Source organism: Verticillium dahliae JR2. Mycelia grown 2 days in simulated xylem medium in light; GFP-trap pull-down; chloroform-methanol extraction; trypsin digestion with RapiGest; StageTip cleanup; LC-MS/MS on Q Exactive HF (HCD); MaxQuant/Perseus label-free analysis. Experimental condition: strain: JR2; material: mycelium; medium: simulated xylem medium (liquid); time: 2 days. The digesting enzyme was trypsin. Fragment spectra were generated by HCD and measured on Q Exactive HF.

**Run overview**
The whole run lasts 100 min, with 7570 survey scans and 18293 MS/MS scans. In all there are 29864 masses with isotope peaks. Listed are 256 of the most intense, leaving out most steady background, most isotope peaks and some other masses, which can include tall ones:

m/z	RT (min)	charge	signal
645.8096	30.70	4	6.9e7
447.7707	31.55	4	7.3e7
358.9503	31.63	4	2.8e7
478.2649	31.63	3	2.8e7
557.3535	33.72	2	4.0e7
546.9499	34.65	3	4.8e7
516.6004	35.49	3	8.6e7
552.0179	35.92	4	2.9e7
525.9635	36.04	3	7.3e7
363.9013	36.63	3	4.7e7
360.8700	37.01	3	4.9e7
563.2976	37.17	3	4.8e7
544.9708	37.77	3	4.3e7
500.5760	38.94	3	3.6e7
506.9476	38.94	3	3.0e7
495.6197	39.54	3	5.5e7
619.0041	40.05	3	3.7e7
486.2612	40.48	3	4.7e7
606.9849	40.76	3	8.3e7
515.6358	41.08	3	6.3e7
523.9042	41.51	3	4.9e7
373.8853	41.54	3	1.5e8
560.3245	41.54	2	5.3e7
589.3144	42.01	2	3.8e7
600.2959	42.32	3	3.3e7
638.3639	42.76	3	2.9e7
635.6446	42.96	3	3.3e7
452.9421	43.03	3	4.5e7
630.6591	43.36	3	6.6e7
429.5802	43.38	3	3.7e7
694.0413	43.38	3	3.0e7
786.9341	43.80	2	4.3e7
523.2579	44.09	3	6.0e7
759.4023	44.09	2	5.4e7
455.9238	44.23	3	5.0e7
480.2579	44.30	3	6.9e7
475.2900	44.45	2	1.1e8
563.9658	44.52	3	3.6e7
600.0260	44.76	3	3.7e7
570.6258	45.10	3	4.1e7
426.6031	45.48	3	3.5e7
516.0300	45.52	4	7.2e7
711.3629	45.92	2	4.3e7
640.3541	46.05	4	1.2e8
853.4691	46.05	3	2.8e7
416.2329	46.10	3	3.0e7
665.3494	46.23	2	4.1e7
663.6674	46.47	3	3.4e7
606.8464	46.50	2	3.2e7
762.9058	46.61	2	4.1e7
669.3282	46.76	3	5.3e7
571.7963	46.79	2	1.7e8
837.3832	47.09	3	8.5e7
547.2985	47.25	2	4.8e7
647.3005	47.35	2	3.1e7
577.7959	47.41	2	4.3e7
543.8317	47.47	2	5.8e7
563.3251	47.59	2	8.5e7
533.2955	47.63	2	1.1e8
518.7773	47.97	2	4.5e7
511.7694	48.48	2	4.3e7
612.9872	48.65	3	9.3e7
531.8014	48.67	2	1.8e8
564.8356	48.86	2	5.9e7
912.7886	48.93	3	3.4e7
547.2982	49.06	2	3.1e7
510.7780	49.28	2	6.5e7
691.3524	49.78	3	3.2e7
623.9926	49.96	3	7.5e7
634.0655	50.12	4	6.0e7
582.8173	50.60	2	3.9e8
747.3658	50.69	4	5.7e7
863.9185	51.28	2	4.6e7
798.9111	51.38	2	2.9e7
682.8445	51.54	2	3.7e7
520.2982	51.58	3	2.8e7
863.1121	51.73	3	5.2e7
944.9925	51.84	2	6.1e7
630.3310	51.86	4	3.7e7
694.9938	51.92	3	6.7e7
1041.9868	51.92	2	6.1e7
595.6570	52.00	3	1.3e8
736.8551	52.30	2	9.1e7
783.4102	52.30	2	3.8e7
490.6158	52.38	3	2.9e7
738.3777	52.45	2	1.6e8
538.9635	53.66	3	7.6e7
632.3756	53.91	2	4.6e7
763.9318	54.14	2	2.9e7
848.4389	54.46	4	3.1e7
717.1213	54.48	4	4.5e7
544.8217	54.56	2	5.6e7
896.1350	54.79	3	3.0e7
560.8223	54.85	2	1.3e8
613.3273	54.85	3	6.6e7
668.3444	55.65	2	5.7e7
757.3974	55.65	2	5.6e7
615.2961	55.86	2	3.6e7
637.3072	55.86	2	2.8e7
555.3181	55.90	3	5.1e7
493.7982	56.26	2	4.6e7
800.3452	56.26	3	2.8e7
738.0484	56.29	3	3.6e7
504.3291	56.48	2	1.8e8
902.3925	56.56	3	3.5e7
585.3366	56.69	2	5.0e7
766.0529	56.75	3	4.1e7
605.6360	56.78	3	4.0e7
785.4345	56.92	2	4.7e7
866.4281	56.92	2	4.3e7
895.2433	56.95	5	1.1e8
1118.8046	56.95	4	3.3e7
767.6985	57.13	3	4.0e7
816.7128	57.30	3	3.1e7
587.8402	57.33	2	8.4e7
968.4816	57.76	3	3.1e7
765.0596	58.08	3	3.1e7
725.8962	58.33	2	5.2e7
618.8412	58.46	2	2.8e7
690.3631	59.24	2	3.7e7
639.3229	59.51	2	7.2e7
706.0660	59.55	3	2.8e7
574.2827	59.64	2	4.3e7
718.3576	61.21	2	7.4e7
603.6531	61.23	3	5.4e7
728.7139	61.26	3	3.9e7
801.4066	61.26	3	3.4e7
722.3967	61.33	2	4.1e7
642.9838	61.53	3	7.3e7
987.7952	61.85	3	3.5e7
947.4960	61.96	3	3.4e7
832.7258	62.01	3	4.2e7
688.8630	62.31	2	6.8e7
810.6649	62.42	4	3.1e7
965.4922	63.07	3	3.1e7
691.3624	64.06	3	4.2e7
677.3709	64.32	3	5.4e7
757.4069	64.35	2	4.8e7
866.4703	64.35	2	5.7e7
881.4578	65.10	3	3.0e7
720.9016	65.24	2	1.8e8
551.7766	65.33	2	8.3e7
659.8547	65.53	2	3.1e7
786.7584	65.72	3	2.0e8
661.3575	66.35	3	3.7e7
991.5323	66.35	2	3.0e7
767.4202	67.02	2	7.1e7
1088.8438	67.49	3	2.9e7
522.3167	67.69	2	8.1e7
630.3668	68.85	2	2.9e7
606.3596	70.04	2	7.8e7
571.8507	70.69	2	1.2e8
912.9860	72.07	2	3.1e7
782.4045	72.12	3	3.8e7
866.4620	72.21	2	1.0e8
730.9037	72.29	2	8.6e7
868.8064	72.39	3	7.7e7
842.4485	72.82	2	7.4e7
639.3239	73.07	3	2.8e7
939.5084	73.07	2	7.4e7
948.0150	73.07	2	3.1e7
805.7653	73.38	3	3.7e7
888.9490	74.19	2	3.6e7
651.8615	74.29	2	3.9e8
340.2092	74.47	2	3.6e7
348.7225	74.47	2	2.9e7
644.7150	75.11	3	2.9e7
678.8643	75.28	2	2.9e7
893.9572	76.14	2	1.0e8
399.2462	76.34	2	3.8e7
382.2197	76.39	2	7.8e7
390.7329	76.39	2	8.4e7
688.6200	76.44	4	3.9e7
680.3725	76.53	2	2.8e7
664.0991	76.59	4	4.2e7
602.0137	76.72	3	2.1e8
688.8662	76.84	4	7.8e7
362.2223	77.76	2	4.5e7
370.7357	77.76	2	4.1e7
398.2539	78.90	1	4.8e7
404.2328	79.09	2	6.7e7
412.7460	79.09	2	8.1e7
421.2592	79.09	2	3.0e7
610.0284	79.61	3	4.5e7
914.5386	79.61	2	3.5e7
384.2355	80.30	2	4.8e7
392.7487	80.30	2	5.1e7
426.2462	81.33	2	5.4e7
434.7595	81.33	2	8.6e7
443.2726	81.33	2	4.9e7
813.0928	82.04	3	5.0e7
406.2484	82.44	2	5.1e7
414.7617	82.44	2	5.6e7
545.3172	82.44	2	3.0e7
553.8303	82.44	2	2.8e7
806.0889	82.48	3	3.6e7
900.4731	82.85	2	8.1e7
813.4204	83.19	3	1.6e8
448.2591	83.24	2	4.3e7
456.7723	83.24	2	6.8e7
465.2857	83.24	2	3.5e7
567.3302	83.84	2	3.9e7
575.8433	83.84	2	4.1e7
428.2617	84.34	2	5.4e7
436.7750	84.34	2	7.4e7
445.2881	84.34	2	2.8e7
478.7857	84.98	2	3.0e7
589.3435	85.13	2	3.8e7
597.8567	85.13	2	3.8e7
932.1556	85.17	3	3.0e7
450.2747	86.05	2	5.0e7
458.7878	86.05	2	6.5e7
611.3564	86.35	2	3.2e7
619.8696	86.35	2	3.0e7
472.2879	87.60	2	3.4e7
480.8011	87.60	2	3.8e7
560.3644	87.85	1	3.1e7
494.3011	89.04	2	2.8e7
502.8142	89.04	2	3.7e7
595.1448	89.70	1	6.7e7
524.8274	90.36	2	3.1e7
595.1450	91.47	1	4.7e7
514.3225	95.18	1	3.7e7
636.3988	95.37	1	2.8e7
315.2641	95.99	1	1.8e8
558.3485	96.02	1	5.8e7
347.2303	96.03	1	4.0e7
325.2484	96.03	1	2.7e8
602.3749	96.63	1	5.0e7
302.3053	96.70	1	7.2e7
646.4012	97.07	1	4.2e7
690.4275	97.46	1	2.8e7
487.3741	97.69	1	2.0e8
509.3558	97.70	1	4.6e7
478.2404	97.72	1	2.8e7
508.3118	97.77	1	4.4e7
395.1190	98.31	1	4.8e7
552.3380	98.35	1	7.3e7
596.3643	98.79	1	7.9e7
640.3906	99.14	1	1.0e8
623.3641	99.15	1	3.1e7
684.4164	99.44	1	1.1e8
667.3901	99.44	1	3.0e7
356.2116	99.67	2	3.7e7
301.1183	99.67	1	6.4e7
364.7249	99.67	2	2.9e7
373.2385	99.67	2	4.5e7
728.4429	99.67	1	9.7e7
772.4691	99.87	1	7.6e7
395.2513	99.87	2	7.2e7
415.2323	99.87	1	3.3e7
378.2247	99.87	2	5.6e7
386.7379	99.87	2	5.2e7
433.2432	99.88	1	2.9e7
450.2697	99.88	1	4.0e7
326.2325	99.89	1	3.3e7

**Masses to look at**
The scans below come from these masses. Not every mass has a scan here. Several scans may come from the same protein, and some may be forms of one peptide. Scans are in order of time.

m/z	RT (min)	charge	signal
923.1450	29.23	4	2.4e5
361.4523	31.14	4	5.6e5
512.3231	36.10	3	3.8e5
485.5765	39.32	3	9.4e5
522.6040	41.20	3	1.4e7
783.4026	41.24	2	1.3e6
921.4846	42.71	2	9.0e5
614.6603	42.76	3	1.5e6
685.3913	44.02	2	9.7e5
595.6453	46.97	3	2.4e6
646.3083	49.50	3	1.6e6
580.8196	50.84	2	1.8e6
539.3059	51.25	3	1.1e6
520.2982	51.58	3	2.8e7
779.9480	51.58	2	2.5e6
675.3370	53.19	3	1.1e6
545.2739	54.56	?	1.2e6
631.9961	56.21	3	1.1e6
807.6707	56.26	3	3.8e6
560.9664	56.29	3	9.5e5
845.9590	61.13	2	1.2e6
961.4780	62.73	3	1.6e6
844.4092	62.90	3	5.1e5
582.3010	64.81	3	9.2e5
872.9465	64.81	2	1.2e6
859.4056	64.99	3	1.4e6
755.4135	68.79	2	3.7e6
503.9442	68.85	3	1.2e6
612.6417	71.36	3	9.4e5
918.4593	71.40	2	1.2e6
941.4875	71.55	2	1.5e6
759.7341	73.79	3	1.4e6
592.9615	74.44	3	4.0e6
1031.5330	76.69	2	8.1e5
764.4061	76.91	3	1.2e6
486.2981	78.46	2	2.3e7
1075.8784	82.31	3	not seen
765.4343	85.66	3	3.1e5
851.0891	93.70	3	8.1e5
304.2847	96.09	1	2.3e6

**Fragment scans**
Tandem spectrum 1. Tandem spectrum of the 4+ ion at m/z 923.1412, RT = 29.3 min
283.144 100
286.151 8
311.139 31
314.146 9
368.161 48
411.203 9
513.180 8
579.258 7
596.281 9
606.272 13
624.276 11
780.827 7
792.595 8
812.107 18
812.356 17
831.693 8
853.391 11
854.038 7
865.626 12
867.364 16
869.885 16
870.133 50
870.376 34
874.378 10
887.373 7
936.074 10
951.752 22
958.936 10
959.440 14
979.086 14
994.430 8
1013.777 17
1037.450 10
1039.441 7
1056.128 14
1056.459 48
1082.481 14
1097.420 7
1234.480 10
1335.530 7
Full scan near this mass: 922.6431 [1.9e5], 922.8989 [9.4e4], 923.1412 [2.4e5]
What each peak is: nothing assigned
Assignment: no confident match

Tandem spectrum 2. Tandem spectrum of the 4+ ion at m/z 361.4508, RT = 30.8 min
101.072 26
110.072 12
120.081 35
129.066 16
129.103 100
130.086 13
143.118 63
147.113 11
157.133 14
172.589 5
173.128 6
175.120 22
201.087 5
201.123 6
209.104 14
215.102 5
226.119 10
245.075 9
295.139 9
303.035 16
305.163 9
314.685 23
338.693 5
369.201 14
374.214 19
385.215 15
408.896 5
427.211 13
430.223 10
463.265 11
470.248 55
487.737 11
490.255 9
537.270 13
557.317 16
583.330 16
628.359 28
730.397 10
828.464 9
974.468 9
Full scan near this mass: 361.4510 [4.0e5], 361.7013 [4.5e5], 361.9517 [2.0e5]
What each peak is:
m/z 175.120: y1
m/z 369.201: y2
m/z 470.248: y3
m/z 583.330: y4
m/z 730.397: y5
m/z 430.223: y6^2
m/z 974.468: y7
m/z 487.737: y7^2
m/z 537.270: y8^2
m/z 129.066: b2
m/z 101.072: a2
m/z 110.072: immonium H
m/z 120.081: immonium F
Assignment: GALKVDEFITH[Carbamidomethyl]R
Certainty: 0.90

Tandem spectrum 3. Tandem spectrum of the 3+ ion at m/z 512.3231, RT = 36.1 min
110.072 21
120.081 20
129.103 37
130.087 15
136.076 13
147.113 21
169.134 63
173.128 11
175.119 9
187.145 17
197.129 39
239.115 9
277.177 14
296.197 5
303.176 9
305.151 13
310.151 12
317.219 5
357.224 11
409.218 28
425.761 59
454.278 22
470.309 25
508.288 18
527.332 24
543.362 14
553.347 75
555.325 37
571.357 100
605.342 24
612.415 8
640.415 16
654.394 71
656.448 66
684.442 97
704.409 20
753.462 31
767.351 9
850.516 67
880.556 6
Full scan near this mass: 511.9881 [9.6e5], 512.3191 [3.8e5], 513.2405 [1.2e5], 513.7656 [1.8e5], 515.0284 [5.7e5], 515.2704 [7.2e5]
What each peak is:
m/z 147.113: y1
m/z 317.219: y3
m/z 454.278: y4
m/z 555.325: y5
m/z 654.394: y6
m/z 753.462: y7
m/z 850.516: y8
m/z 425.761: y8^2
m/z 357.224: b3
m/z 470.309: b4
m/z 571.357: b5
m/z 684.442: b6
m/z 880.556: b8
m/z 129.103: y1-18
m/z 130.087: y1-17
m/z 553.347: b5-18
m/z 277.177: b5-18^2
m/z 543.362: a5
m/z 656.448: a6
m/z 169.134: int(PV-28)
m/z 197.129: int(PV)
m/z 239.115: int(TH)
m/z 296.197: int(PVV)
m/z 310.151: int(THA)
m/z 409.218: int(VTHA)
m/z 605.342: int(PVVTHA)
m/z 110.072: immonium H
Assignment: RVTLTLPVVTHAVK as its M+1 isotope
Certainty: 0.99

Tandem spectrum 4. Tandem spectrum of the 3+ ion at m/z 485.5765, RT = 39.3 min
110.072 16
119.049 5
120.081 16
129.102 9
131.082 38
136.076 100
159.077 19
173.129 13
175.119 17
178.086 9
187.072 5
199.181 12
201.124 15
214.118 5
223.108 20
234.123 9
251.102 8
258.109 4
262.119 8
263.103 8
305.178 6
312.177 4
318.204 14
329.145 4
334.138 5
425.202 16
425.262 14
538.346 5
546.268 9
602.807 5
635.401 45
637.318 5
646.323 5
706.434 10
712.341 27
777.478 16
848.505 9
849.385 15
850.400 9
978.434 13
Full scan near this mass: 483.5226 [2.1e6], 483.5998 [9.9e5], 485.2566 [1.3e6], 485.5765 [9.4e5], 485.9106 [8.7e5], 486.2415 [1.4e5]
What each peak is:
m/z 175.119: y1
m/z 712.341: y5
m/z 849.385: y6
m/z 425.202: y6^2
m/z 978.434: y7
m/z 546.268: y8^2
m/z 602.807: y9^2
m/z 646.323: y10^2
m/z 251.102: b2
m/z 637.318: y10-18^2
m/z 223.108: a2
m/z 173.129: int(SL-28)
m/z 201.124: int(SL)
m/z 110.072: immonium H
m/z 136.076: immonium Y
Assignment: YSLIEHSYWTR
Certainty: 0.99

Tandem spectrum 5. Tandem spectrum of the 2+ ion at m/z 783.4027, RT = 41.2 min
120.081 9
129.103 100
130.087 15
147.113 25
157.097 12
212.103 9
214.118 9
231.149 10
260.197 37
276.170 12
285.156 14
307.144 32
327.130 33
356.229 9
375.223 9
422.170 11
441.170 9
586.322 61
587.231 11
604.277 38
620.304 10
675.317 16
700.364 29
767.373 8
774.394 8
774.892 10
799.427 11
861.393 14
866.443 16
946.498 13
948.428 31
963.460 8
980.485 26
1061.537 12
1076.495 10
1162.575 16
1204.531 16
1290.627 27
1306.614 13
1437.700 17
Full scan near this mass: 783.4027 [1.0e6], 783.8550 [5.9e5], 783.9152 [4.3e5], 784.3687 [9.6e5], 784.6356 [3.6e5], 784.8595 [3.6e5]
What each peak is:
m/z 147.113: y1
m/z 260.197: y2
m/z 375.223: y3
m/z 586.322: y5
m/z 700.364: y6
m/z 799.427: y7
m/z 946.498: y8
m/z 1061.537: y9
m/z 1162.575: y10
m/z 1290.627: y12
m/z 1437.700: y13
m/z 276.170: b2
m/z 620.304: b6
m/z 767.373: b7
m/z 866.443: b8
m/z 980.485: b9
m/z 1306.614: b12
m/z 129.103: y1-18
m/z 130.087: y1-17
m/z 963.460: b9-17
m/z 774.394: p-18^2
m/z 774.892: p-17^2
m/z 212.103: int(NP)
m/z 214.118: int(VN)
m/z 327.130: int(PND)
m/z 441.170: int(NPND)
m/z 120.081: immonium F
Assignment: KFGATDFVNPNDLK
Certainty: 0.99

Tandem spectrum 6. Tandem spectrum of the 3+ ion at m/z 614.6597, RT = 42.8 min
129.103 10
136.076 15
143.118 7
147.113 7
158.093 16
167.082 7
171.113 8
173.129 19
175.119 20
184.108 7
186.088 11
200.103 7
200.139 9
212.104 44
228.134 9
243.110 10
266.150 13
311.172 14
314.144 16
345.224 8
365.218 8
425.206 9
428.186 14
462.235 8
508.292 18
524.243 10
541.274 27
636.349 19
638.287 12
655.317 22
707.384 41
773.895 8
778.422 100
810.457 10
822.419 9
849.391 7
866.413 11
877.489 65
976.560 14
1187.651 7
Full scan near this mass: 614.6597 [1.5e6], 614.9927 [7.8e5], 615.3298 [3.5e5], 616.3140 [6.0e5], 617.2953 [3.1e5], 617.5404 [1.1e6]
What each peak is:
m/z 175.119: y1
m/z 345.224: y3
m/z 508.292: y4
m/z 636.349: y5
m/z 707.384: y6
m/z 778.422: y7
m/z 877.489: y8
m/z 976.560: y9
m/z 1187.651: y11
m/z 186.088: b2
m/z 314.144: b3
m/z 428.186: b4
m/z 541.274: b5
m/z 655.317: b6
m/z 866.413: b8
m/z 524.243: b5-17
m/z 638.287: b6-17
m/z 849.391: b8-17
m/z 158.093: a2
m/z 143.118: int(VA-28)
m/z 171.113: int(VA)
m/z 184.108: int(NP-28)
m/z 200.103: int(AQ)
m/z 200.139: int(NI-28)
m/z 212.104: int(NP)
m/z 228.134: int(NI)
m/z 243.110: int(QN)
m/z 311.172: int(PNV)
m/z 462.235: int(QYAV)
m/z 136.076: immonium Y
Assignment: NAQNINPNVVAAQYAVR
Certainty: 0.99

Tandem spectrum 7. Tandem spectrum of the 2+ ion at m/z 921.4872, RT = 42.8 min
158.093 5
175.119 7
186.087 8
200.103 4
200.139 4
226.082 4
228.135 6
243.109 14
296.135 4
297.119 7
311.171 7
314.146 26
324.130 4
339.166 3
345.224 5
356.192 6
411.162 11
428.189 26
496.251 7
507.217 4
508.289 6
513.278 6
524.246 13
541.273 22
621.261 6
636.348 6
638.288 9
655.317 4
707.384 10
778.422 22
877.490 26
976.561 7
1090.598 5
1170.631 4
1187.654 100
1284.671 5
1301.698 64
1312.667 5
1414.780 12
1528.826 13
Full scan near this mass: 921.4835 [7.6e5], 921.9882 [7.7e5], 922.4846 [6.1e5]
Same neutral mass as scan 6, in a different charge state and at about the same time. Shared peaks include that scan's y3, y4, y5, y6, y7, y8, y9 and y11.
What each peak is:
m/z 175.119: y1
m/z 345.224: y3
m/z 508.289: y4
m/z 636.348: y5
m/z 707.384: y6
m/z 778.422: y7
m/z 877.490: y8
m/z 976.561: y9
m/z 1090.598: y10
m/z 1187.654: y11
m/z 1301.698: y12
m/z 1414.780: y13
m/z 1528.826: y14
m/z 186.087: b2
m/z 314.146: b3
m/z 428.189: b4
m/z 541.273: b5
m/z 655.317: b6
m/z 1170.631: y11-17
m/z 1284.671: y12-17
m/z 296.135: b3-18
m/z 297.119: b3-17
m/z 411.162: b4-17
m/z 524.246: b5-17
m/z 638.288: b6-17
m/z 158.093: a2
m/z 513.278: a5
m/z 200.103: int(AQ)
m/z 200.139: int(NI-28)
m/z 228.135: int(NI)
m/z 243.109: int(QN)
m/z 311.171: int(PNV)
m/z 356.192: int(QNI)
Assignment: NAQNINPNVVAAQYAVR
Certainty: 0.99

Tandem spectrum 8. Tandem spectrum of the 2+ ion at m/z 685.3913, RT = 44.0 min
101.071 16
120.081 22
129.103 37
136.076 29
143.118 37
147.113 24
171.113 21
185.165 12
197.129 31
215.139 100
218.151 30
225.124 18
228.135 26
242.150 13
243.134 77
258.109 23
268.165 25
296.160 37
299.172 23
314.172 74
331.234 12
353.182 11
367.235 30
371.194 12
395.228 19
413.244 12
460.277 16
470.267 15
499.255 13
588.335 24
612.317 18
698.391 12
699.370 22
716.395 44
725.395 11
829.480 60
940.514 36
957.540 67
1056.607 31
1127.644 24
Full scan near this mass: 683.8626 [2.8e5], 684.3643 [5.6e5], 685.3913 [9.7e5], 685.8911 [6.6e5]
What each peak is:
m/z 147.113: y1
m/z 218.151: y2
m/z 331.234: y3
m/z 460.277: y4
m/z 588.335: y5
m/z 716.395: y6
m/z 829.480: y7
m/z 957.540: y8
m/z 1056.607: y9
m/z 1127.644: y10
m/z 243.134: b2
m/z 314.172: b3
m/z 413.244: b4
m/z 129.103: y1-18
m/z 698.391: y6-18
m/z 699.370: y6-17
m/z 940.514: y8-17
m/z 470.267: y8-18^2
m/z 225.124: b2-18
m/z 296.160: b3-18
m/z 395.228: b4-18
m/z 215.139: a2
m/z 143.118: int(AV-28)
m/z 171.113: int(AV)
m/z 228.135: int(VQ)
m/z 242.150: int(QI)
m/z 258.109: int(QE)
m/z 299.172: int(AVQ)
m/z 353.182: int(QEI-18)
m/z 371.194: int(QEI)
m/z 499.255: int(IQQE)
m/z 101.071: immonium Q
Assignment: ELAVQIQQEIAK
Certainty: 0.99

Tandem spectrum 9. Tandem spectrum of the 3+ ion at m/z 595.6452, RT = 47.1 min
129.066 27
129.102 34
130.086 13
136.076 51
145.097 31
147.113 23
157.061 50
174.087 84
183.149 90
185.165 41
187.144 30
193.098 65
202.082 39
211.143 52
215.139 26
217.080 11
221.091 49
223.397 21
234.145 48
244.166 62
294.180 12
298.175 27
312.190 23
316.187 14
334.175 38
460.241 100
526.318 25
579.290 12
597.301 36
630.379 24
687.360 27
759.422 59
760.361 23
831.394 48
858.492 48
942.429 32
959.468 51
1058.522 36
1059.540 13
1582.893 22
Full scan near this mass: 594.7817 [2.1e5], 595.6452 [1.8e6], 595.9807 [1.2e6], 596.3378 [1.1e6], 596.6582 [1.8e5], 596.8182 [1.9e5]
What each peak is:
m/z 147.113: y1
m/z 234.145: y2
m/z 460.241: y4
m/z 597.301: y5
m/z 760.361: y6
m/z 831.394: y7
m/z 959.468: y8
m/z 1058.522: y9
m/z 687.360: y12^2
m/z 202.082: b2
m/z 129.102: y1-18
m/z 130.086: y1-17
m/z 579.290: y5-18
m/z 942.429: y8-17
m/z 174.087: a2
m/z 183.149: int(PL-28)
m/z 187.144: int(LT-28)
m/z 211.143: int(PL)
m/z 215.139: int(LT)
m/z 217.080: int(ES)
m/z 294.180: int(PLT-18)
m/z 298.175: int(SPL)
m/z 312.190: int(PLT)
m/z 316.187: int(LTT)
m/z 136.076: immonium Y
Assignment: NSPLTTLVQAYHPESK
Certainty: 0.99

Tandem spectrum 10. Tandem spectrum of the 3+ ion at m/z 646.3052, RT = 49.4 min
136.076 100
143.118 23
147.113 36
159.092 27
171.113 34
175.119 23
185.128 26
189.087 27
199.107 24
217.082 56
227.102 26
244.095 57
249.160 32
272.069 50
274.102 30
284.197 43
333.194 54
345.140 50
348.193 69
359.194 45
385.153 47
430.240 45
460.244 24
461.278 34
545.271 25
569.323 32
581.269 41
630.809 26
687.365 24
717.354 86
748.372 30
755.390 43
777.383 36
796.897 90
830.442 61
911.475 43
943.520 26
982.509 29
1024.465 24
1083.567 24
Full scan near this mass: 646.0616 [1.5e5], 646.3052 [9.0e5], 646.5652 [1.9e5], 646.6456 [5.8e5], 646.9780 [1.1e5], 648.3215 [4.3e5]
What each peak is:
m/z 147.113: y1
m/z 333.194: y2
m/z 569.323: y4
m/z 755.390: y6
m/z 911.475: y8
m/z 982.509: y9
m/z 1083.567: y10
m/z 748.372: y13^2
m/z 796.897: y14^2
m/z 244.095: b3
m/z 345.140: b4
m/z 274.102: int(GDT)
m/z 159.092: immonium W
Assignment: AGDTPPEWTAGVADHVWK
Certainty: 0.90

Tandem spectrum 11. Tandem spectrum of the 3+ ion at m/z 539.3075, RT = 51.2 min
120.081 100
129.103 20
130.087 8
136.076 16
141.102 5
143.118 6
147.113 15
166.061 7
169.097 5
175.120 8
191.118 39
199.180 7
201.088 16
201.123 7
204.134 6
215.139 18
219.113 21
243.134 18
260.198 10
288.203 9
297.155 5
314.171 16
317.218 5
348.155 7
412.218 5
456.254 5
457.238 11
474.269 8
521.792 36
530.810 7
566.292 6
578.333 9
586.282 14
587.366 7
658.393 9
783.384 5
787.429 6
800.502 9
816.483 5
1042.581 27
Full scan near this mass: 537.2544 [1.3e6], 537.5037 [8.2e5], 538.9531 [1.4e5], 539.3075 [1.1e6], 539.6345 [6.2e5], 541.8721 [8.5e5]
What each peak is:
m/z 147.113: y1
m/z 260.198: y2
m/z 816.483: y6
m/z 1042.581: y8
m/z 521.792: y8^2
m/z 578.333: y9^2
m/z 219.113: b2
m/z 348.155: b3
m/z 129.103: y1-18
m/z 130.087: y1-17
m/z 191.118: a2
m/z 201.088: int(AE)
m/z 215.139: int(EL-28)
m/z 243.134: int(EL)
m/z 314.171: int(AEL)
m/z 412.218: int(PEK[Carbamidomethyl])
m/z 783.384: int(PEK[Carbamidomethyl]IEE)
m/z 120.081: immonium F
Assignment: FAELLPEK[Carbamidomethyl]IEEIK
Certainty: 0.45
Not ruled out: FAELLPEKIEE[Carbamidomethyl]IK, 0.15; FAELLPEKIE[Carbamidomethyl]EIK, 0.10
Same sequence; the site is what is uncertain.

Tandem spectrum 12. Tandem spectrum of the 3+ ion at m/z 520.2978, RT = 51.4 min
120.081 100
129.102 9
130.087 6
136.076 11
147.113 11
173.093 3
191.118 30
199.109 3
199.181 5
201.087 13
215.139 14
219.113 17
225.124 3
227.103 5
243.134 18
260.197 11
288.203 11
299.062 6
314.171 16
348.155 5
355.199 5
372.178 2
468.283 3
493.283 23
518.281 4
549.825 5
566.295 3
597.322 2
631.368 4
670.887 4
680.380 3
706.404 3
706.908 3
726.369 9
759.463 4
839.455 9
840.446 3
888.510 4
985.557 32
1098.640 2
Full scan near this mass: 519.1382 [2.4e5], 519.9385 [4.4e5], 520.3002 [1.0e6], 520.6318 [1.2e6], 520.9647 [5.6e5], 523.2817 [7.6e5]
What each peak is:
m/z 147.113: y1
m/z 260.197: y2
m/z 518.281: y4
m/z 631.368: y5
m/z 759.463: y6
m/z 888.510: y7
m/z 985.557: y8
m/z 493.283: y8^2
m/z 1098.640: y9
m/z 549.825: y9^2
m/z 670.887: y11^2
m/z 706.404: y12^2
m/z 219.113: b2
m/z 348.155: b3
m/z 129.102: y1-18
m/z 130.087: y1-17
m/z 191.118: a2
m/z 173.093: int(AE-28)
m/z 199.109: int(PE-28)
m/z 201.087: int(AE)
m/z 215.139: int(EL-28)
m/z 225.124: int(EL-18)
m/z 227.103: int(PE)
m/z 243.134: int(EL)
m/z 314.171: int(AEL)
m/z 355.199: int(PEK)
m/z 372.178: int(IEE)
m/z 468.283: int(LPEK)
m/z 597.322: int(PEKIE)
m/z 726.369: int(PEKIEE)
m/z 120.081: immonium F
m/z 706.908: y12^2 isotope
Assignment: FAELLPEKIEEIK
Certainty: 0.99

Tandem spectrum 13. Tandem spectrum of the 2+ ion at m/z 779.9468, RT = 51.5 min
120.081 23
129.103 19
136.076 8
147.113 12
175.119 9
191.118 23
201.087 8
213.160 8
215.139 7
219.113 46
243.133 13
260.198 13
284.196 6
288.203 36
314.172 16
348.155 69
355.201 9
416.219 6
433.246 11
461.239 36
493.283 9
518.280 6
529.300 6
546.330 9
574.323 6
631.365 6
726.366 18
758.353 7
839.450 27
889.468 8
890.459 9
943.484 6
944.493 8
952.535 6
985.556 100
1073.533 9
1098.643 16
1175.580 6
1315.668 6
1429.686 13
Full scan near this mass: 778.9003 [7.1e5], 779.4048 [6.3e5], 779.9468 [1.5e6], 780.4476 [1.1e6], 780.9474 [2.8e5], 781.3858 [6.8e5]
The same neutral mass as scan 12, at another charge and at about the same time. The peaks in common include scan 12's b3, y1, y2, y4, y5, y8, y8^2 and y9.
What each peak is:
m/z 147.113: y1
m/z 260.198: y2
m/z 518.280: y4
m/z 631.365: y5
m/z 985.556: y8
m/z 493.283: y8^2
m/z 1098.643: y9
m/z 219.113: b2
m/z 348.155: b3
m/z 461.239: b4
m/z 574.323: b5
m/z 129.103: y1-18
m/z 191.118: a2
m/z 433.246: a4
m/z 546.330: a5
m/z 201.087: int(AE)
m/z 215.139: int(EL-28)
m/z 243.133: int(EL)
m/z 314.172: int(AEL)
m/z 726.366: int(PEKIEE)
m/z 120.081: immonium F
Assignment: FAELLPEKIEEIK
Certainty: 0.90

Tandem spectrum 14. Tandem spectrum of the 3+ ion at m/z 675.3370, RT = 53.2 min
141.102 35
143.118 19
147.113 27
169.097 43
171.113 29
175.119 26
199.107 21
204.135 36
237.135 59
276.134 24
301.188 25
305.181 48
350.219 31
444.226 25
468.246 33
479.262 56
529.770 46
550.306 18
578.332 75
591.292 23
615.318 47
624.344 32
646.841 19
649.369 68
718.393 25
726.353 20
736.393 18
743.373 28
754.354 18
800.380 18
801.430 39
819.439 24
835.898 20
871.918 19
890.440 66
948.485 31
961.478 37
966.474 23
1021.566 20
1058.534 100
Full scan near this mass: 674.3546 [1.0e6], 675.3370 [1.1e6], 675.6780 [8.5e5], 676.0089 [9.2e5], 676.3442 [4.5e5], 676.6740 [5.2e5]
What each peak is:
m/z 147.113: y1
m/z 204.135: y2
m/z 305.181: y3
m/z 468.246: y4
m/z 615.318: y5
m/z 743.373: y6
m/z 890.440: y7
m/z 961.478: y8
m/z 1058.534: y9
m/z 529.770: y9^2
m/z 237.135: b2
m/z 350.219: b3
m/z 479.262: b4
m/z 578.332: b5
m/z 649.369: b6
m/z 736.393: b7
m/z 726.353: y6-17
m/z 718.393: b7-18
m/z 819.439: b8-18
m/z 948.485: b9-18
m/z 141.102: int(PA-28)
m/z 143.118: int(VA-28)
m/z 169.097: int(PA)
m/z 171.113: int(VA)
m/z 276.134: int(FQ)
m/z 444.226: int(PAFQ)
m/z 591.292: int(PAFQF)
m/z 754.354: int(PAFQFY)
Assignment: VHLEVASTEPAFQFYTGK
Certainty: 0.90

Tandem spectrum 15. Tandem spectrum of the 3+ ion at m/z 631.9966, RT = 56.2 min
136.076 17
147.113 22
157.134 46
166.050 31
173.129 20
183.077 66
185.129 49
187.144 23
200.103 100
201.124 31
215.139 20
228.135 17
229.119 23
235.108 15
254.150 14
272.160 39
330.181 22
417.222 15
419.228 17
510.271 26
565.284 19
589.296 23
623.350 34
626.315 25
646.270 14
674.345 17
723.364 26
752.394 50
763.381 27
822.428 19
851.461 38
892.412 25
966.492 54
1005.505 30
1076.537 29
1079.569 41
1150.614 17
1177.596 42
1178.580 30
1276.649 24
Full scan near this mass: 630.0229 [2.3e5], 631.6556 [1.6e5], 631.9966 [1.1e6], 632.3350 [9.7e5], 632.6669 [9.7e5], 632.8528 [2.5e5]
What each peak is:
m/z 147.113: y1
m/z 626.315: y6
m/z 763.381: y7
m/z 892.412: y8
m/z 1005.505: y9
m/z 1076.537: y10
m/z 1177.596: y11
m/z 589.296: y11^2
m/z 1276.649: y12
m/z 674.345: y13^2
m/z 200.103: b2
m/z 201.124: y2-17
m/z 183.077: b2-17
m/z 254.150: int(SLA-18)
m/z 272.160: int(SLA)
m/z 419.228: int(FSLA)
Assignment: AQFSLAVTALEHSSSFAK
Certainty: 0.99

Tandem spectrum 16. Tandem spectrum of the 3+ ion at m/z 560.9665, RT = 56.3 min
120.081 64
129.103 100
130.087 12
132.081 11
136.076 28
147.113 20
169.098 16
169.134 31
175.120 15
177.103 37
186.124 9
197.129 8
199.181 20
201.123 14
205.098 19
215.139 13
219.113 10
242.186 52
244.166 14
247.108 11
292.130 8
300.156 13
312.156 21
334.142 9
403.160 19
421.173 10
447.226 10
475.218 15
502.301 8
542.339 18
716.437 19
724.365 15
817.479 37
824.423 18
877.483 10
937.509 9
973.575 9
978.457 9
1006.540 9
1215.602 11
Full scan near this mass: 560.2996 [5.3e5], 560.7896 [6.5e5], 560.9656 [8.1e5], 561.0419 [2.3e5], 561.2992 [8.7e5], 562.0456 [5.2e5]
What each peak is:
m/z 175.120: y1
m/z 978.457: y7
m/z 199.181: a2
m/z 136.076: immonium Y
Assignment: ILYSLIEHSYWTR
Certainty: 0.60

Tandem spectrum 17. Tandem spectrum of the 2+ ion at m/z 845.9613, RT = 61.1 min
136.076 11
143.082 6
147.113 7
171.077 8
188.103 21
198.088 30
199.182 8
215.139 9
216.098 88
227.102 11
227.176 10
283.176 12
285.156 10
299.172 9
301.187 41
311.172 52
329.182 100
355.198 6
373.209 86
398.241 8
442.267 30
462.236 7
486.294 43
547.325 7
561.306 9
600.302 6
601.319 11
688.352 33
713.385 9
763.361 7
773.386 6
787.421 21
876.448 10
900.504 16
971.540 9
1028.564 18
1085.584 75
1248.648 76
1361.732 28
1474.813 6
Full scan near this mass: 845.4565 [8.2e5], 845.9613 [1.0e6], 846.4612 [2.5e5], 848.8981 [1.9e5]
What each peak is:
m/z 147.113: y1
m/z 373.209: y3
m/z 486.294: y4
m/z 601.319: y5
m/z 688.352: y6
m/z 787.421: y7
m/z 900.504: y8
m/z 971.540: y9
m/z 1028.564: y10
m/z 1085.584: y11
m/z 1248.648: y12
m/z 1361.732: y13
m/z 1474.813: y14
m/z 216.098: b2
m/z 329.182: b3
m/z 442.267: b4
m/z 355.198: y3-18
m/z 198.088: b2-18
m/z 311.172: b3-18
m/z 773.386: b8-17
m/z 188.103: a2
m/z 301.187: a3
m/z 199.182: int(LL-28)
m/z 215.139: int(TL)
m/z 227.102: int(PE)
m/z 227.176: int(LL)
m/z 299.172: int(GGAL)
m/z 136.076: immonium Y
Assignment: NTLLYGGALVSDLPEK as its M+1 isotope
Certainty: 0.90

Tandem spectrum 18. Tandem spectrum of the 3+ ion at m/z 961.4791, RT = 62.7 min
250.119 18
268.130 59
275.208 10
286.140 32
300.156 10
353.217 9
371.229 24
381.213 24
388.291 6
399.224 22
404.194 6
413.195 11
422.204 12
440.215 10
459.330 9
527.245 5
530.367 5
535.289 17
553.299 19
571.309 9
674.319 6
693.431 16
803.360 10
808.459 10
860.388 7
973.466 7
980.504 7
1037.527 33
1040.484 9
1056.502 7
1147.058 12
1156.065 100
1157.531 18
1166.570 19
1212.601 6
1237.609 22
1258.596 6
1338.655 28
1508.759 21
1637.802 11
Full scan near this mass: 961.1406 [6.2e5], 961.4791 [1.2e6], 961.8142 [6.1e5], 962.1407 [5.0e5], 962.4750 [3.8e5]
What each peak is: nothing assigned
Assignment: unassigned

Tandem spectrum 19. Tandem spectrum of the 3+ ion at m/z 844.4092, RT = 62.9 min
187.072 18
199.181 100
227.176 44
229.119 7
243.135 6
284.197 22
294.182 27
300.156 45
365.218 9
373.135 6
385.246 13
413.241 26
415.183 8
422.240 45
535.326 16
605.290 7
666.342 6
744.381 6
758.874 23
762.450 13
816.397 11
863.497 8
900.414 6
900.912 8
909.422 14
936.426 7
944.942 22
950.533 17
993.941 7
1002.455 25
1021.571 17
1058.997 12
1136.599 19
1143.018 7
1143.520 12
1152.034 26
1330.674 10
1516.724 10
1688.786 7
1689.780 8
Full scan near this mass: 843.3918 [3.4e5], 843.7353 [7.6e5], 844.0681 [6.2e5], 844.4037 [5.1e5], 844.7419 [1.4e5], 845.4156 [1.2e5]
What each peak is:
m/z 294.182: y2
m/z 365.218: y3
m/z 422.240: y4
m/z 535.326: y5
m/z 762.450: y8
m/z 863.497: y9
m/z 950.533: y10
m/z 1021.571: y11
m/z 1136.599: y12
m/z 1330.674: y14
m/z 758.874: y16^2
m/z 816.397: y17^2
m/z 1688.786: y18
m/z 909.422: y19^2
m/z 944.942: y20^2
m/z 1002.455: y21^2
m/z 1058.997: y22^2
m/z 1152.034: y24^2
m/z 227.176: b2
m/z 284.197: b3
m/z 413.241: b4
m/z 900.414: y19-18^2
m/z 900.912: y19-17^2
m/z 936.426: y20-17^2
m/z 993.941: y21-17^2
m/z 1143.018: y24-18^2
m/z 1143.520: y24-17^2
m/z 199.181: a2
m/z 385.246: a4
m/z 187.072: int(GE)
m/z 229.119: int(LD)
m/z 243.135: int(EL)
m/z 300.156: int(LGE)
m/z 373.135: int(DAEG)
m/z 415.183: int(GELD)
m/z 1689.780: y18 isotope
Assignment: ILGELDAEGN[Deamidated]GEGHDASTGGLIGAFK as its M+2 isotope
Certainty: 0.90

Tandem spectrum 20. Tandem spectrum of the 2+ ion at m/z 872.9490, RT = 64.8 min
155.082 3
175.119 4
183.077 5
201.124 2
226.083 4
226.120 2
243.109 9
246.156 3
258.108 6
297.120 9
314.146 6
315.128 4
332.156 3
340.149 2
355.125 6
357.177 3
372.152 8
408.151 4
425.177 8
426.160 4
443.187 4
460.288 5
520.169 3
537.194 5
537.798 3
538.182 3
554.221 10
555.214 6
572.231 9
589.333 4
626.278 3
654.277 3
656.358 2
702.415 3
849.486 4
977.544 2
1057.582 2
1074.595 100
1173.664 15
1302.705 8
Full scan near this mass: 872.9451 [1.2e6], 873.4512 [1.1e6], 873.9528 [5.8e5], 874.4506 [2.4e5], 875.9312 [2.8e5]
What each peak is:
m/z 175.119: y1
m/z 246.156: y2
m/z 460.288: y4
m/z 589.333: y5
m/z 702.415: y6
m/z 849.486: y7
m/z 977.544: y8
m/z 1074.595: y9
m/z 537.798: y9^2
m/z 1173.664: y10
m/z 1302.705: y11
m/z 315.128: b3
m/z 443.187: b4
m/z 572.231: b5
m/z 183.077: b2-18
m/z 297.120: b3-18
m/z 425.177: b4-18
m/z 426.160: b4-17
m/z 554.221: b5-18
m/z 654.277: b6-17
m/z 226.120: int(PQ)
m/z 243.109: int(NQ)
m/z 258.108: int(QE)
m/z 314.146: int(ANQ)
m/z 357.177: int(QEV)
m/z 372.152: int(NQE)
Assignment: EANQEVPQFLETIAR
Certainty: 0.99

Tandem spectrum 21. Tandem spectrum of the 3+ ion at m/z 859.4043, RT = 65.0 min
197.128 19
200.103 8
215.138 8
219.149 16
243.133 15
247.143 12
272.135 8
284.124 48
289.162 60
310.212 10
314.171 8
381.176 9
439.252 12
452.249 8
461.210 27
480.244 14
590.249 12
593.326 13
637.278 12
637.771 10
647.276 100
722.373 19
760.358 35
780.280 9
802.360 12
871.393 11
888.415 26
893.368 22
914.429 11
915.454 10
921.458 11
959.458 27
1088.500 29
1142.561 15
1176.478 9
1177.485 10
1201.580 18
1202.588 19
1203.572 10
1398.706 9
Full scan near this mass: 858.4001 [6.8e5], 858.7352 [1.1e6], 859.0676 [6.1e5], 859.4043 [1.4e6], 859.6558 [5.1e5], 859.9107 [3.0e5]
What each peak is:
m/z 289.162: y2
m/z 461.210: y4
m/z 590.249: y5
m/z 647.276: y6
m/z 760.358: y7
m/z 888.415: y8
m/z 959.458: y9
m/z 1088.500: y10
m/z 1201.580: y11
m/z 247.143: b2
m/z 780.280: b6
m/z 893.368: b7
m/z 1176.478: b10
m/z 272.135: y2-17
m/z 871.393: y8-17
m/z 219.149: a2
m/z 197.128: int(PV)
m/z 200.103: int(AQ)
m/z 215.138: int(LE-28)
m/z 243.133: int(LE)
m/z 284.124: int(PAD)
m/z 310.212: int(PVL)
m/z 314.171: int(LEA)
m/z 381.176: int(PADP)
m/z 439.252: int(PVLE)
m/z 480.244: int(PADPV)
m/z 593.326: int(PADPVL)
m/z 1177.485: b10 isotope
m/z 1202.588: y11 isotope
Assignment: FVEEDC[Carbamidomethyl]IPADPVLEAQIGEGDNR as its M+3 isotope
Certainty: 0.99

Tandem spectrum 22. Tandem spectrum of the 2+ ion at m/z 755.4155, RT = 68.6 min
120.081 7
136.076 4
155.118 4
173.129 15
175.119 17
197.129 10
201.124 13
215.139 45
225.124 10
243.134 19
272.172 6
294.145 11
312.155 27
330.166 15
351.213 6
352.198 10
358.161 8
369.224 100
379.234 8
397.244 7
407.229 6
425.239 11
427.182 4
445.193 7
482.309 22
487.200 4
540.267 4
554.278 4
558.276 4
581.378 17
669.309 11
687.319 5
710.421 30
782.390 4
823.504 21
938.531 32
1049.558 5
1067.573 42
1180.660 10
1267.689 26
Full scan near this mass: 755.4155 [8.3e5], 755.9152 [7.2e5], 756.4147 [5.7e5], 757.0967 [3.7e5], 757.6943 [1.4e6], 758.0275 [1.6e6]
What each peak is:
m/z 175.119: y1
m/z 272.172: y2
m/z 369.224: y3
m/z 482.309: y4
m/z 581.378: y5
m/z 710.421: y6
m/z 823.504: y7
m/z 938.531: y8
m/z 1067.573: y9
m/z 1180.660: y10
m/z 1267.689: y11
m/z 243.134: b2
m/z 330.166: b3
m/z 687.319: b6
m/z 351.213: y3-18
m/z 352.198: y3-17
m/z 1049.558: y9-18
m/z 225.124: b2-18
m/z 312.155: b3-18
m/z 425.239: b4-18
m/z 554.278: b5-18
m/z 669.309: b6-18
m/z 782.390: b7-18
m/z 215.139: a2
m/z 173.129: int(LS-28)
m/z 201.124: int(LS)
m/z 358.161: int(IED)
m/z 445.193: int(SIED)
m/z 487.200: int(EDIE)
Assignment: ELSIEDIEVLPPR
Certainty: 0.99

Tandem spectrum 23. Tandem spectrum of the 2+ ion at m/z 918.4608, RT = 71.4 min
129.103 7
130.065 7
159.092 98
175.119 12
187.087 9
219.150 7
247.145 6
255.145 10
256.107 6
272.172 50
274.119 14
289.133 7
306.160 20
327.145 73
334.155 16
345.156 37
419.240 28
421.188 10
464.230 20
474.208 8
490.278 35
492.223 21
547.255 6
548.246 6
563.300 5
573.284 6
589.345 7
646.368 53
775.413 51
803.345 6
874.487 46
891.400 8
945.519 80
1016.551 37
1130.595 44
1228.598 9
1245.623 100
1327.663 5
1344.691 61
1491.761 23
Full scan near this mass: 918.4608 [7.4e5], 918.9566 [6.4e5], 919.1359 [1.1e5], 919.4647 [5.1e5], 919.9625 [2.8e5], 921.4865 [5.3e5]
What each peak is:
m/z 175.119: y1
m/z 272.172: y2
m/z 419.240: y3
m/z 490.278: y4
m/z 589.345: y5
m/z 646.368: y6
m/z 775.413: y7
m/z 874.487: y8
m/z 945.519: y9
m/z 1016.551: y10
m/z 1130.595: y11
m/z 1245.623: y12
m/z 1344.691: y13
m/z 1491.761: y14
m/z 345.156: b3
m/z 492.223: b4
m/z 891.400: b8
m/z 255.145: y2-17
m/z 1228.598: y12-17
m/z 1327.663: y13-17
m/z 327.145: b3-18
m/z 573.284: b5-18
m/z 464.230: a4
m/z 219.150: int(FV-28)
m/z 247.145: int(FV)
m/z 256.107: int(SW-18)
m/z 274.119: int(SW)
m/z 306.160: int(WF-28)
m/z 334.155: int(WF)
m/z 421.188: int(SWF)
m/z 548.246: int(WFVD)
m/z 159.092: immonium W
Assignment: ASWFVDNAAVEGVAFPR
Certainty: 0.99

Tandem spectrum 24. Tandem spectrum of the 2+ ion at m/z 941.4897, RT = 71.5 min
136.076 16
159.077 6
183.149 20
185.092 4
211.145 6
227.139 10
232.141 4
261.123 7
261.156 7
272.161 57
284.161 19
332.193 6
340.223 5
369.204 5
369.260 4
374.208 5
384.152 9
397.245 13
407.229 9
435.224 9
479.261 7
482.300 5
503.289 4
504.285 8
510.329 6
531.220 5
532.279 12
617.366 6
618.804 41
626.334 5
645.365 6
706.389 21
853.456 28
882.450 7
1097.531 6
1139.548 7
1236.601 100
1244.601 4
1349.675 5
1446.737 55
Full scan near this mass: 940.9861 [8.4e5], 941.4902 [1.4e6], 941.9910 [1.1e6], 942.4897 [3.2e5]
What each peak is: nothing assigned
Assignment: unassigned

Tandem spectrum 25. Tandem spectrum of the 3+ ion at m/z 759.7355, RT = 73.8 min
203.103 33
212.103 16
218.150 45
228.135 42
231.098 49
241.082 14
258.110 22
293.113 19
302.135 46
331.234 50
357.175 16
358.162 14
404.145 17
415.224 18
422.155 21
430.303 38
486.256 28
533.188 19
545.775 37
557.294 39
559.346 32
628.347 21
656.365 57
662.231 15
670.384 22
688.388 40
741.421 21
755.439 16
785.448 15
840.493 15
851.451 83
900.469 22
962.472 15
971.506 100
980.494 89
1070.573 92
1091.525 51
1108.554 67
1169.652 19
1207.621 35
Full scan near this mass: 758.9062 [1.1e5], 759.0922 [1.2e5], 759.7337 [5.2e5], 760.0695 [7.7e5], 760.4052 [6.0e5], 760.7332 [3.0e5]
What each peak is:
m/z 218.150: y2
m/z 331.234: y3
m/z 430.303: y4
m/z 559.346: y5
m/z 688.388: y6
m/z 851.451: y7
m/z 980.494: y8
m/z 1108.554: y9
m/z 1207.621: y10
m/z 231.098: b2
m/z 302.135: b3
m/z 785.448: b7
m/z 900.469: b8
m/z 971.506: b9
m/z 486.256: b9^2
m/z 1070.573: b10
m/z 1169.652: b11
m/z 670.384: y6-18
m/z 1091.525: y9-17
m/z 545.775: y9-18^2
m/z 203.103: a2
m/z 228.135: int(VQ)
m/z 258.110: int(QE)
m/z 293.113: int(EY)
m/z 357.175: int(VQE)
m/z 358.162: int(LED)
m/z 404.145: int(EYE-18)
m/z 422.155: int(EYE)
Assignment: TEAIKLEDAVVQEYEEVLAK
Certainty: 0.99

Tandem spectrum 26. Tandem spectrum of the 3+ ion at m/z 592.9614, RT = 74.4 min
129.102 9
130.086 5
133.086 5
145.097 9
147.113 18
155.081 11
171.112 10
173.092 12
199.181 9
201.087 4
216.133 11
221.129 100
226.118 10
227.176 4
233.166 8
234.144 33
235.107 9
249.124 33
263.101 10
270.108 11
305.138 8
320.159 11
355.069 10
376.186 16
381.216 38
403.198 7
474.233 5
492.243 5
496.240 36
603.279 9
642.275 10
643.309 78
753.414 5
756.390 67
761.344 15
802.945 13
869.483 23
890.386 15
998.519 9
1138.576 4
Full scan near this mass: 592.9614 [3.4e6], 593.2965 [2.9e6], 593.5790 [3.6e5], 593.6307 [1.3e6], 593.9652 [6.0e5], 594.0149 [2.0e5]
What each peak is:
m/z 147.113: y1
m/z 234.144: y2
m/z 381.216: y3
m/z 496.240: y4
m/z 643.309: y5
m/z 756.390: y6
m/z 869.483: y7
m/z 998.519: y8
m/z 249.124: b2
m/z 320.159: b3
m/z 492.243: b5
m/z 129.102: y1-18
m/z 130.086: y1-17
m/z 216.133: y2-18
m/z 1138.576: y10-18
m/z 403.198: b4-18
m/z 474.233: b5-18
m/z 603.279: b6-18
m/z 761.344: b8-18
m/z 890.386: b9-18
m/z 221.129: a2
m/z 145.097: int(AT-28)
m/z 155.081: int(AT-18)
m/z 173.092: int(AT)
m/z 199.181: int(IL-28)
m/z 201.087: int(AE)
m/z 227.176: int(IL)
m/z 235.107: int(FS)
m/z 263.101: int(FD)
m/z 376.186: int(LFD)
Assignment: TFATAEGTEILFDFSK
Certainty: 0.99

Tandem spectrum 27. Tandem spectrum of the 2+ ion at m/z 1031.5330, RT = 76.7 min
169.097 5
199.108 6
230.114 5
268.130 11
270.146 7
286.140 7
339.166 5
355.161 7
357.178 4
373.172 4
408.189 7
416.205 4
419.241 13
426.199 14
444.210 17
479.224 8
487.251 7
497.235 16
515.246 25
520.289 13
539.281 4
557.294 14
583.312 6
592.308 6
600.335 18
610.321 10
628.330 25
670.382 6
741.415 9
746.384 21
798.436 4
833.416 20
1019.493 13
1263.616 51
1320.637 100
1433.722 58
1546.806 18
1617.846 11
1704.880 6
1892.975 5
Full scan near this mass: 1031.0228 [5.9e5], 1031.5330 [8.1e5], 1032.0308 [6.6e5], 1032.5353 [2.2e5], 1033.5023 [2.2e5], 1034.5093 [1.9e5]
What each peak is:
m/z 419.241: y3
m/z 520.289: y4
m/z 746.384: y6
m/z 833.416: y7
m/z 1019.493: y8
m/z 1263.616: y10
m/z 1320.637: y11
m/z 1433.722: y12
m/z 1546.806: y13
m/z 1617.846: y14
m/z 1704.880: y15
m/z 169.097: b2
m/z 270.146: b3
m/z 357.178: b4
m/z 444.210: b5
m/z 515.246: b6
m/z 628.330: b7
m/z 741.415: b8
m/z 798.436: b9
m/z 339.166: b4-18
m/z 426.199: b5-18
m/z 497.235: b6-18
m/z 610.321: b7-18
m/z 487.251: a6
m/z 600.335: a7
m/z 199.108: int(PT)
m/z 268.130: int(PTS-18)
m/z 286.140: int(PTS)
m/z 373.172: int(PTSS)
m/z 557.294: int(PTSSAI)
Assignment: APTSSAILGPFWSPETPFR as its M+1 isotope
Certainty: 0.99

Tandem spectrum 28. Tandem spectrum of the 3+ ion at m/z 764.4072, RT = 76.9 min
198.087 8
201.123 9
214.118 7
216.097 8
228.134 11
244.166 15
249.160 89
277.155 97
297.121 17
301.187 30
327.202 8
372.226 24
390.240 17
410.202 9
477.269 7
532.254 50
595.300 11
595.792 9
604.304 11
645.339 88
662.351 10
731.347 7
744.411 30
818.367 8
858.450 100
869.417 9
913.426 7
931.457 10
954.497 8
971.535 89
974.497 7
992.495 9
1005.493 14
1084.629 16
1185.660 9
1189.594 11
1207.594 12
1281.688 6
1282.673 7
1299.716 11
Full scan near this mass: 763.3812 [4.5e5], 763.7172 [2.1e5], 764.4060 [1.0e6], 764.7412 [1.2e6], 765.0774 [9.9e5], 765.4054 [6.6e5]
What each peak is:
m/z 244.166: y2
m/z 301.187: y3
m/z 372.226: y4
m/z 532.254: y5
m/z 645.339: y6
m/z 744.411: y7
m/z 858.450: y8
m/z 971.535: y9
m/z 1084.629: y10
m/z 1185.660: y11
m/z 1299.716: y12
m/z 277.155: b2
m/z 390.240: b3
m/z 477.269: b4
m/z 662.351: b7
m/z 992.495: b11
m/z 1207.594: b13
m/z 1281.688: y12-18
m/z 1282.673: y12-17
m/z 974.497: b11-18
m/z 1189.594: b13-18
m/z 249.160: a2
m/z 198.087: int(NT-18)
m/z 201.123: int(LS)
m/z 214.118: int(VN)
m/z 216.097: int(NT)
m/z 228.134: int(LN)
m/z 327.202: int(LNV)
Assignment: IYLSGGASSGVNTLLNVIC[Carbamidomethyl]AGPK
Certainty: 0.99

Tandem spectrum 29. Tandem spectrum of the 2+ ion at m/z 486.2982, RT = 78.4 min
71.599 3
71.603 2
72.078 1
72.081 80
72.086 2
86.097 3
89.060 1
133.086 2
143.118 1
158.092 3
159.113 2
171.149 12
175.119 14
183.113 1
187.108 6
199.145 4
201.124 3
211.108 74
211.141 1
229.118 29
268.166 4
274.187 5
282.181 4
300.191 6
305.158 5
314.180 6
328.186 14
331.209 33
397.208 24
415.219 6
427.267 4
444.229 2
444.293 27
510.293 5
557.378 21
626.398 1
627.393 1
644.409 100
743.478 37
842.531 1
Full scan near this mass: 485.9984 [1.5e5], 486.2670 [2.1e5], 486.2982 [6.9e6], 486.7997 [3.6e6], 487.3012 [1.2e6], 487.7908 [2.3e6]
What each peak is:
m/z 175.119: y1
m/z 274.187: y2
m/z 331.209: y3
m/z 444.293: y4
m/z 557.378: y5
m/z 644.409: y6
m/z 743.478: y7
m/z 229.118: b2
m/z 328.186: b3
m/z 415.219: b4
m/z 158.092: y1-17
m/z 314.180: y3-17
m/z 427.267: y4-17
m/z 626.398: y6-18
m/z 211.108: b2-18
m/z 397.208: b4-18
m/z 510.293: b5-18
m/z 201.124: a2
m/z 300.191: a3
m/z 159.113: int(VS-28)
m/z 171.149: int(VV-28)
m/z 187.108: int(VS)
m/z 199.145: int(VV)
m/z 72.081: immonium V
m/z 86.097: immonium L/I
Assignment: [Acetyl]-SVVSLLGVR
Certainty: 0.99

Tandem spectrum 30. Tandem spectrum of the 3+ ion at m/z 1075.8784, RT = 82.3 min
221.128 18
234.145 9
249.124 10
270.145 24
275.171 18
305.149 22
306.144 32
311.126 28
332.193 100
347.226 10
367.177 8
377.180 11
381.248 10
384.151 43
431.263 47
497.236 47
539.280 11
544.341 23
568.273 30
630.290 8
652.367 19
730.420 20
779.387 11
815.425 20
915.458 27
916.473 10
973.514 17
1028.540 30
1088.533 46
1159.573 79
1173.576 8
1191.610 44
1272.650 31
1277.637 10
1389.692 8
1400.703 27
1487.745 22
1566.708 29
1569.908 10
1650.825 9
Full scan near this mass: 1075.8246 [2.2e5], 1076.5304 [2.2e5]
What each peak is:
m/z 275.171: y3
m/z 332.193: y4
m/z 431.263: y5
m/z 544.341: y6
m/z 730.420: y7
m/z 973.514: y9
m/z 1088.533: y10
m/z 1159.573: y11
m/z 1272.650: y12
m/z 1400.703: y14
m/z 1487.745: y15
m/z 1650.825: y16
m/z 249.124: b2
m/z 306.144: b3
m/z 377.180: b4
m/z 915.458: b10
m/z 1028.540: b11
m/z 1191.610: b12
m/z 1389.692: b14
m/z 630.290: b7-18
m/z 1173.576: b12-18
m/z 221.128: a2
m/z 381.248: int(PAVI)
m/z 539.280: int(PSSPAV)
Assignment: TFGAPSSPAVIYPTWYSGAIADNEWLVGAGK
Certainty: 0.90

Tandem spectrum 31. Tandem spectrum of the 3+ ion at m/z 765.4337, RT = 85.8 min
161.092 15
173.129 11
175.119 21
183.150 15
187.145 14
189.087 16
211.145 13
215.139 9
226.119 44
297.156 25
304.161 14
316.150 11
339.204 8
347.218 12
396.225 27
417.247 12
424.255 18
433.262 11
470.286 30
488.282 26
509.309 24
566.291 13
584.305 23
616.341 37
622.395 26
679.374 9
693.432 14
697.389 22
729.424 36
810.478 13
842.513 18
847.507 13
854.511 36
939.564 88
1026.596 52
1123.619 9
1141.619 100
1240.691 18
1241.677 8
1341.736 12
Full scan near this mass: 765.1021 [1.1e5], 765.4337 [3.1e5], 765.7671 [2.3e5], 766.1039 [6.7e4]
What each peak is:
m/z 175.119: y1
m/z 304.161: y2
m/z 417.247: y3
m/z 488.282: y4
m/z 616.341: y5
m/z 729.424: y6
m/z 842.513: y7
m/z 939.564: y8
m/z 470.286: y8^2
m/z 1026.596: y9
m/z 1141.619: y10
m/z 1240.691: y11
m/z 1341.736: y12
m/z 189.087: b2
m/z 584.305: b6
m/z 697.389: b7
m/z 810.478: b8
m/z 1123.619: y10-18
m/z 566.291: b6-18
m/z 679.374: b7-18
m/z 161.092: a2
m/z 183.150: int(PL-28)
m/z 211.145: int(PL)
m/z 226.119: int(PQ)
m/z 297.156: int(PQA)
m/z 316.150: int(TVD)
m/z 396.225: int(PQAV)
m/z 509.309: int(PQAVI)
m/z 622.395: int(PQAVII)
Assignment: TSPQAVIIAATVDSPLLQALER as its M+1 isotope
Certainty: 0.99

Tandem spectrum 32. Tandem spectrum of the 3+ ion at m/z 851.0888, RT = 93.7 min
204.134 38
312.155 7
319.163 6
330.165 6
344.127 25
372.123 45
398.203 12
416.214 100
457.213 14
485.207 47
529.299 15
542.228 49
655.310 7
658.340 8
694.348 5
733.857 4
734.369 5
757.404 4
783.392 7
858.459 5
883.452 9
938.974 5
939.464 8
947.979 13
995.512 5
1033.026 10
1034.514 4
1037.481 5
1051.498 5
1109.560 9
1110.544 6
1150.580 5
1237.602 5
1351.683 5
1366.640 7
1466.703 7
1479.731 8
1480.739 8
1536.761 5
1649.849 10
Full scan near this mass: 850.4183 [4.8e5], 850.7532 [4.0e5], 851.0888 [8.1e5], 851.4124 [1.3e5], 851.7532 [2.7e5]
What each peak is: nothing assigned
Assignment: not identified

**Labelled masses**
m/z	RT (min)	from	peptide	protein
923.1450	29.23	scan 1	no label	-
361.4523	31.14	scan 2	GALKVDEFITH[Carbamidomethyl]R	S-(hydroxymethyl)glutathione dehydrogenase (A0A2J8FS23)
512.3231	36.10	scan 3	RVTLTLPVVTHAVK as its M+1 isotope	6-phosphogluconolactonase (A0A2J8CYH1)
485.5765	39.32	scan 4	YSLIEHSYWTR	glycine--tRNA ligase (A0A2J8ESR8)
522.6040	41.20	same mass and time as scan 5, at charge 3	KFGATDFVNPNDLK	S-(hydroxymethyl)glutathione dehydrogenase (A0A2J8FS23)
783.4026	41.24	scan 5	KFGATDFVNPNDLK	S-(hydroxymethyl)glutathione dehydrogenase (A0A2J8FS23)
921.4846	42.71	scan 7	NAQNINPNVVAAQYAVR	Glutamate pyruvate transaminase (A0A444RXH1)
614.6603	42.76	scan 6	NAQNINPNVVAAQYAVR	Glutamate pyruvate transaminase (A0A444RXH1)
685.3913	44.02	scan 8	ELAVQIQQEIAK	RNA helicase (A0A2J8EDI3)
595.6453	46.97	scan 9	NSPLTTLVQAYHPESK	Bifunctional protein GAL10 (A0A2J8DBN5)
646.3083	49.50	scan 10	AGDTPPEWTAGVADHVWK	Gylcosyl hydrolase 115 C-terminal domain-containing protein (A0A444SAR6)
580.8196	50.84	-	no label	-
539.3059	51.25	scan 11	FAELLPEK[Carbamidomethyl]IEEIK (only a guess)	Citrate synthase (A0A2J8E507), if the peptide is right
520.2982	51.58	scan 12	FAELLPEKIEEIK	Citrate synthase (A0A2J8E507)
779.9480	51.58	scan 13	FAELLPEKIEEIK	Citrate synthase (A0A2J8E507)
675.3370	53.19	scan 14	VHLEVASTEPAFQFYTGK	Bifunctional protein GAL10 (A0A2J8DBN5)
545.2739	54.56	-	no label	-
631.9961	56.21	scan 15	AQFSLAVTALEHSSSFAK	Citrate synthase (A0A2J8E507)
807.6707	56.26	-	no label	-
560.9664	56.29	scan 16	ILYSLIEHSYWTR (uncertain)	glycine--tRNA ligase (A0A2J8ESR8), if the peptide is right
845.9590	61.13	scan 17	NTLLYGGALVSDLPEK as its M+1 isotope	-
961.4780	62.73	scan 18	no label	-
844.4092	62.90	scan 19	ILGELDAEGN[Deamidated]GEGHDASTGGLIGAFK as its M+2 isotope	Glucose-6-phosphate isomerase (A0AA44WLP7)
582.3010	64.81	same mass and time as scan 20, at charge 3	EANQEVPQFLETIAR	ATP-dependent RNA helicase DED1 (A0AA44WPX7)
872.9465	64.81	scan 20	EANQEVPQFLETIAR	ATP-dependent RNA helicase DED1 (A0AA44WPX7)
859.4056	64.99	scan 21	FVEEDC[Carbamidomethyl]IPADPVLEAQIGEGDNR as its M+3 isotope	Acyl-CoA dehydrogenase family member 11 (A0AA44WFR8)
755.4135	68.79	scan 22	ELSIEDIEVLPPR	S-(hydroxymethyl)glutathione dehydrogenase (A0A2J8FS23)
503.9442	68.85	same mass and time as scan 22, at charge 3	ELSIEDIEVLPPR	S-(hydroxymethyl)glutathione dehydrogenase (A0A2J8FS23)
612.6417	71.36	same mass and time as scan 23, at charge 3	ASWFVDNAAVEGVAFPR	6-phosphogluconolactonase (A0A2J8CYH1)
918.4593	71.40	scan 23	ASWFVDNAAVEGVAFPR	6-phosphogluconolactonase (A0A2J8CYH1)
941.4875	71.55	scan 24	no label	-
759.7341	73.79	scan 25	TEAIKLEDAVVQEYEEVLAK	glycine--tRNA ligase (A0A2J8ESR8)
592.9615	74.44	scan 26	TFATAEGTEILFDFSK	Glucose-6-phosphate isomerase (A0AA44WLP7)
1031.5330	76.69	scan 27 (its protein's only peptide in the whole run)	APTSSAILGPFWSPETPFR as its M+1 isotope	Catechol 1,2-dioxygenase (A0A2J8C9T7) (rests on one peptide)
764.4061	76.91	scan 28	IYLSGGASSGVNTLLNVIC[Carbamidomethyl]AGPK	Glutamate pyruvate transaminase (A0A444RXH1)
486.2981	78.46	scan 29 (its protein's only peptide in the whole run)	[Acetyl]-SVVSLLGVR	Anti-silencing function protein 1 (A0A2J8FAI9) (rests on one peptide)
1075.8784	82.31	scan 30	TFGAPSSPAVIYPTWYSGAIADNEWLVGAGK	Uncharacterized protein (A0A2J8DVJ3)
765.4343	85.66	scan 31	TSPQAVIIAATVDSPLLQALER as its M+1 isotope	Gylcosyl hydrolase 115 C-terminal domain-containing protein (A0A444SAR6)
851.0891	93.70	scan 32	no label	-
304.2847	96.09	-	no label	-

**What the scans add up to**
- Scans 2, 5 and 22: 3 peptides of S-(hydroxymethyl)glutathione dehydrogenase (BJF96_g2652, A0A2J8FS23). These scans cover residues 22-34, 237-250 and 343-354 of its 384 residues.
- Scans 3 and 23: 2 peptides of 6-phosphogluconolactonase (BJF96_g4411, A0A2J8CYH1). These scans cover residues 190-203 and 240-256 of its 260 residues.
- Scans 4 and 25: 2 peptides of glycine--tRNA ligase (BJF96_g1713, A0A2J8ESR8). These scans cover residues 147-166 and 512-522 of its 663 residues. Scan 16 may belong here too.
- Scans 6, 7 and 28: 2 peptides of Glutamate pyruvate transaminase (VDGE_05538, A0A444RXH1). These scans cover residues 86-102 and 223-245 of its 562 residues.
- Scans 9 and 14: 2 peptides of Bifunctional protein GAL10 (BJF96_g4974, A0A2J8DBN5). These scans cover residues 251-284 of its 342 residues.
- Scans 10 and 31: 2 peptides of Gylcosyl hydrolase 115 C-terminal domain-containing protein (VDGE_04806, A0A444SAR6). These scans cover residues 97-118 and 947-964 of its 1416 residues.
- Scans 12, 13 and 15: 2 peptides of Citrate synthase (BJF96_g5019, A0A2J8E507). These scans cover residues 43-55 and 172-189 of its 470 residues. Scan 11 may belong here too.
- Scans 19 and 26: 2 peptides of Glucose-6-phosphate isomerase (BJF96_g3592, A0AA44WLP7). These scans cover residues 43-58 and 523-548 of its 553 residues.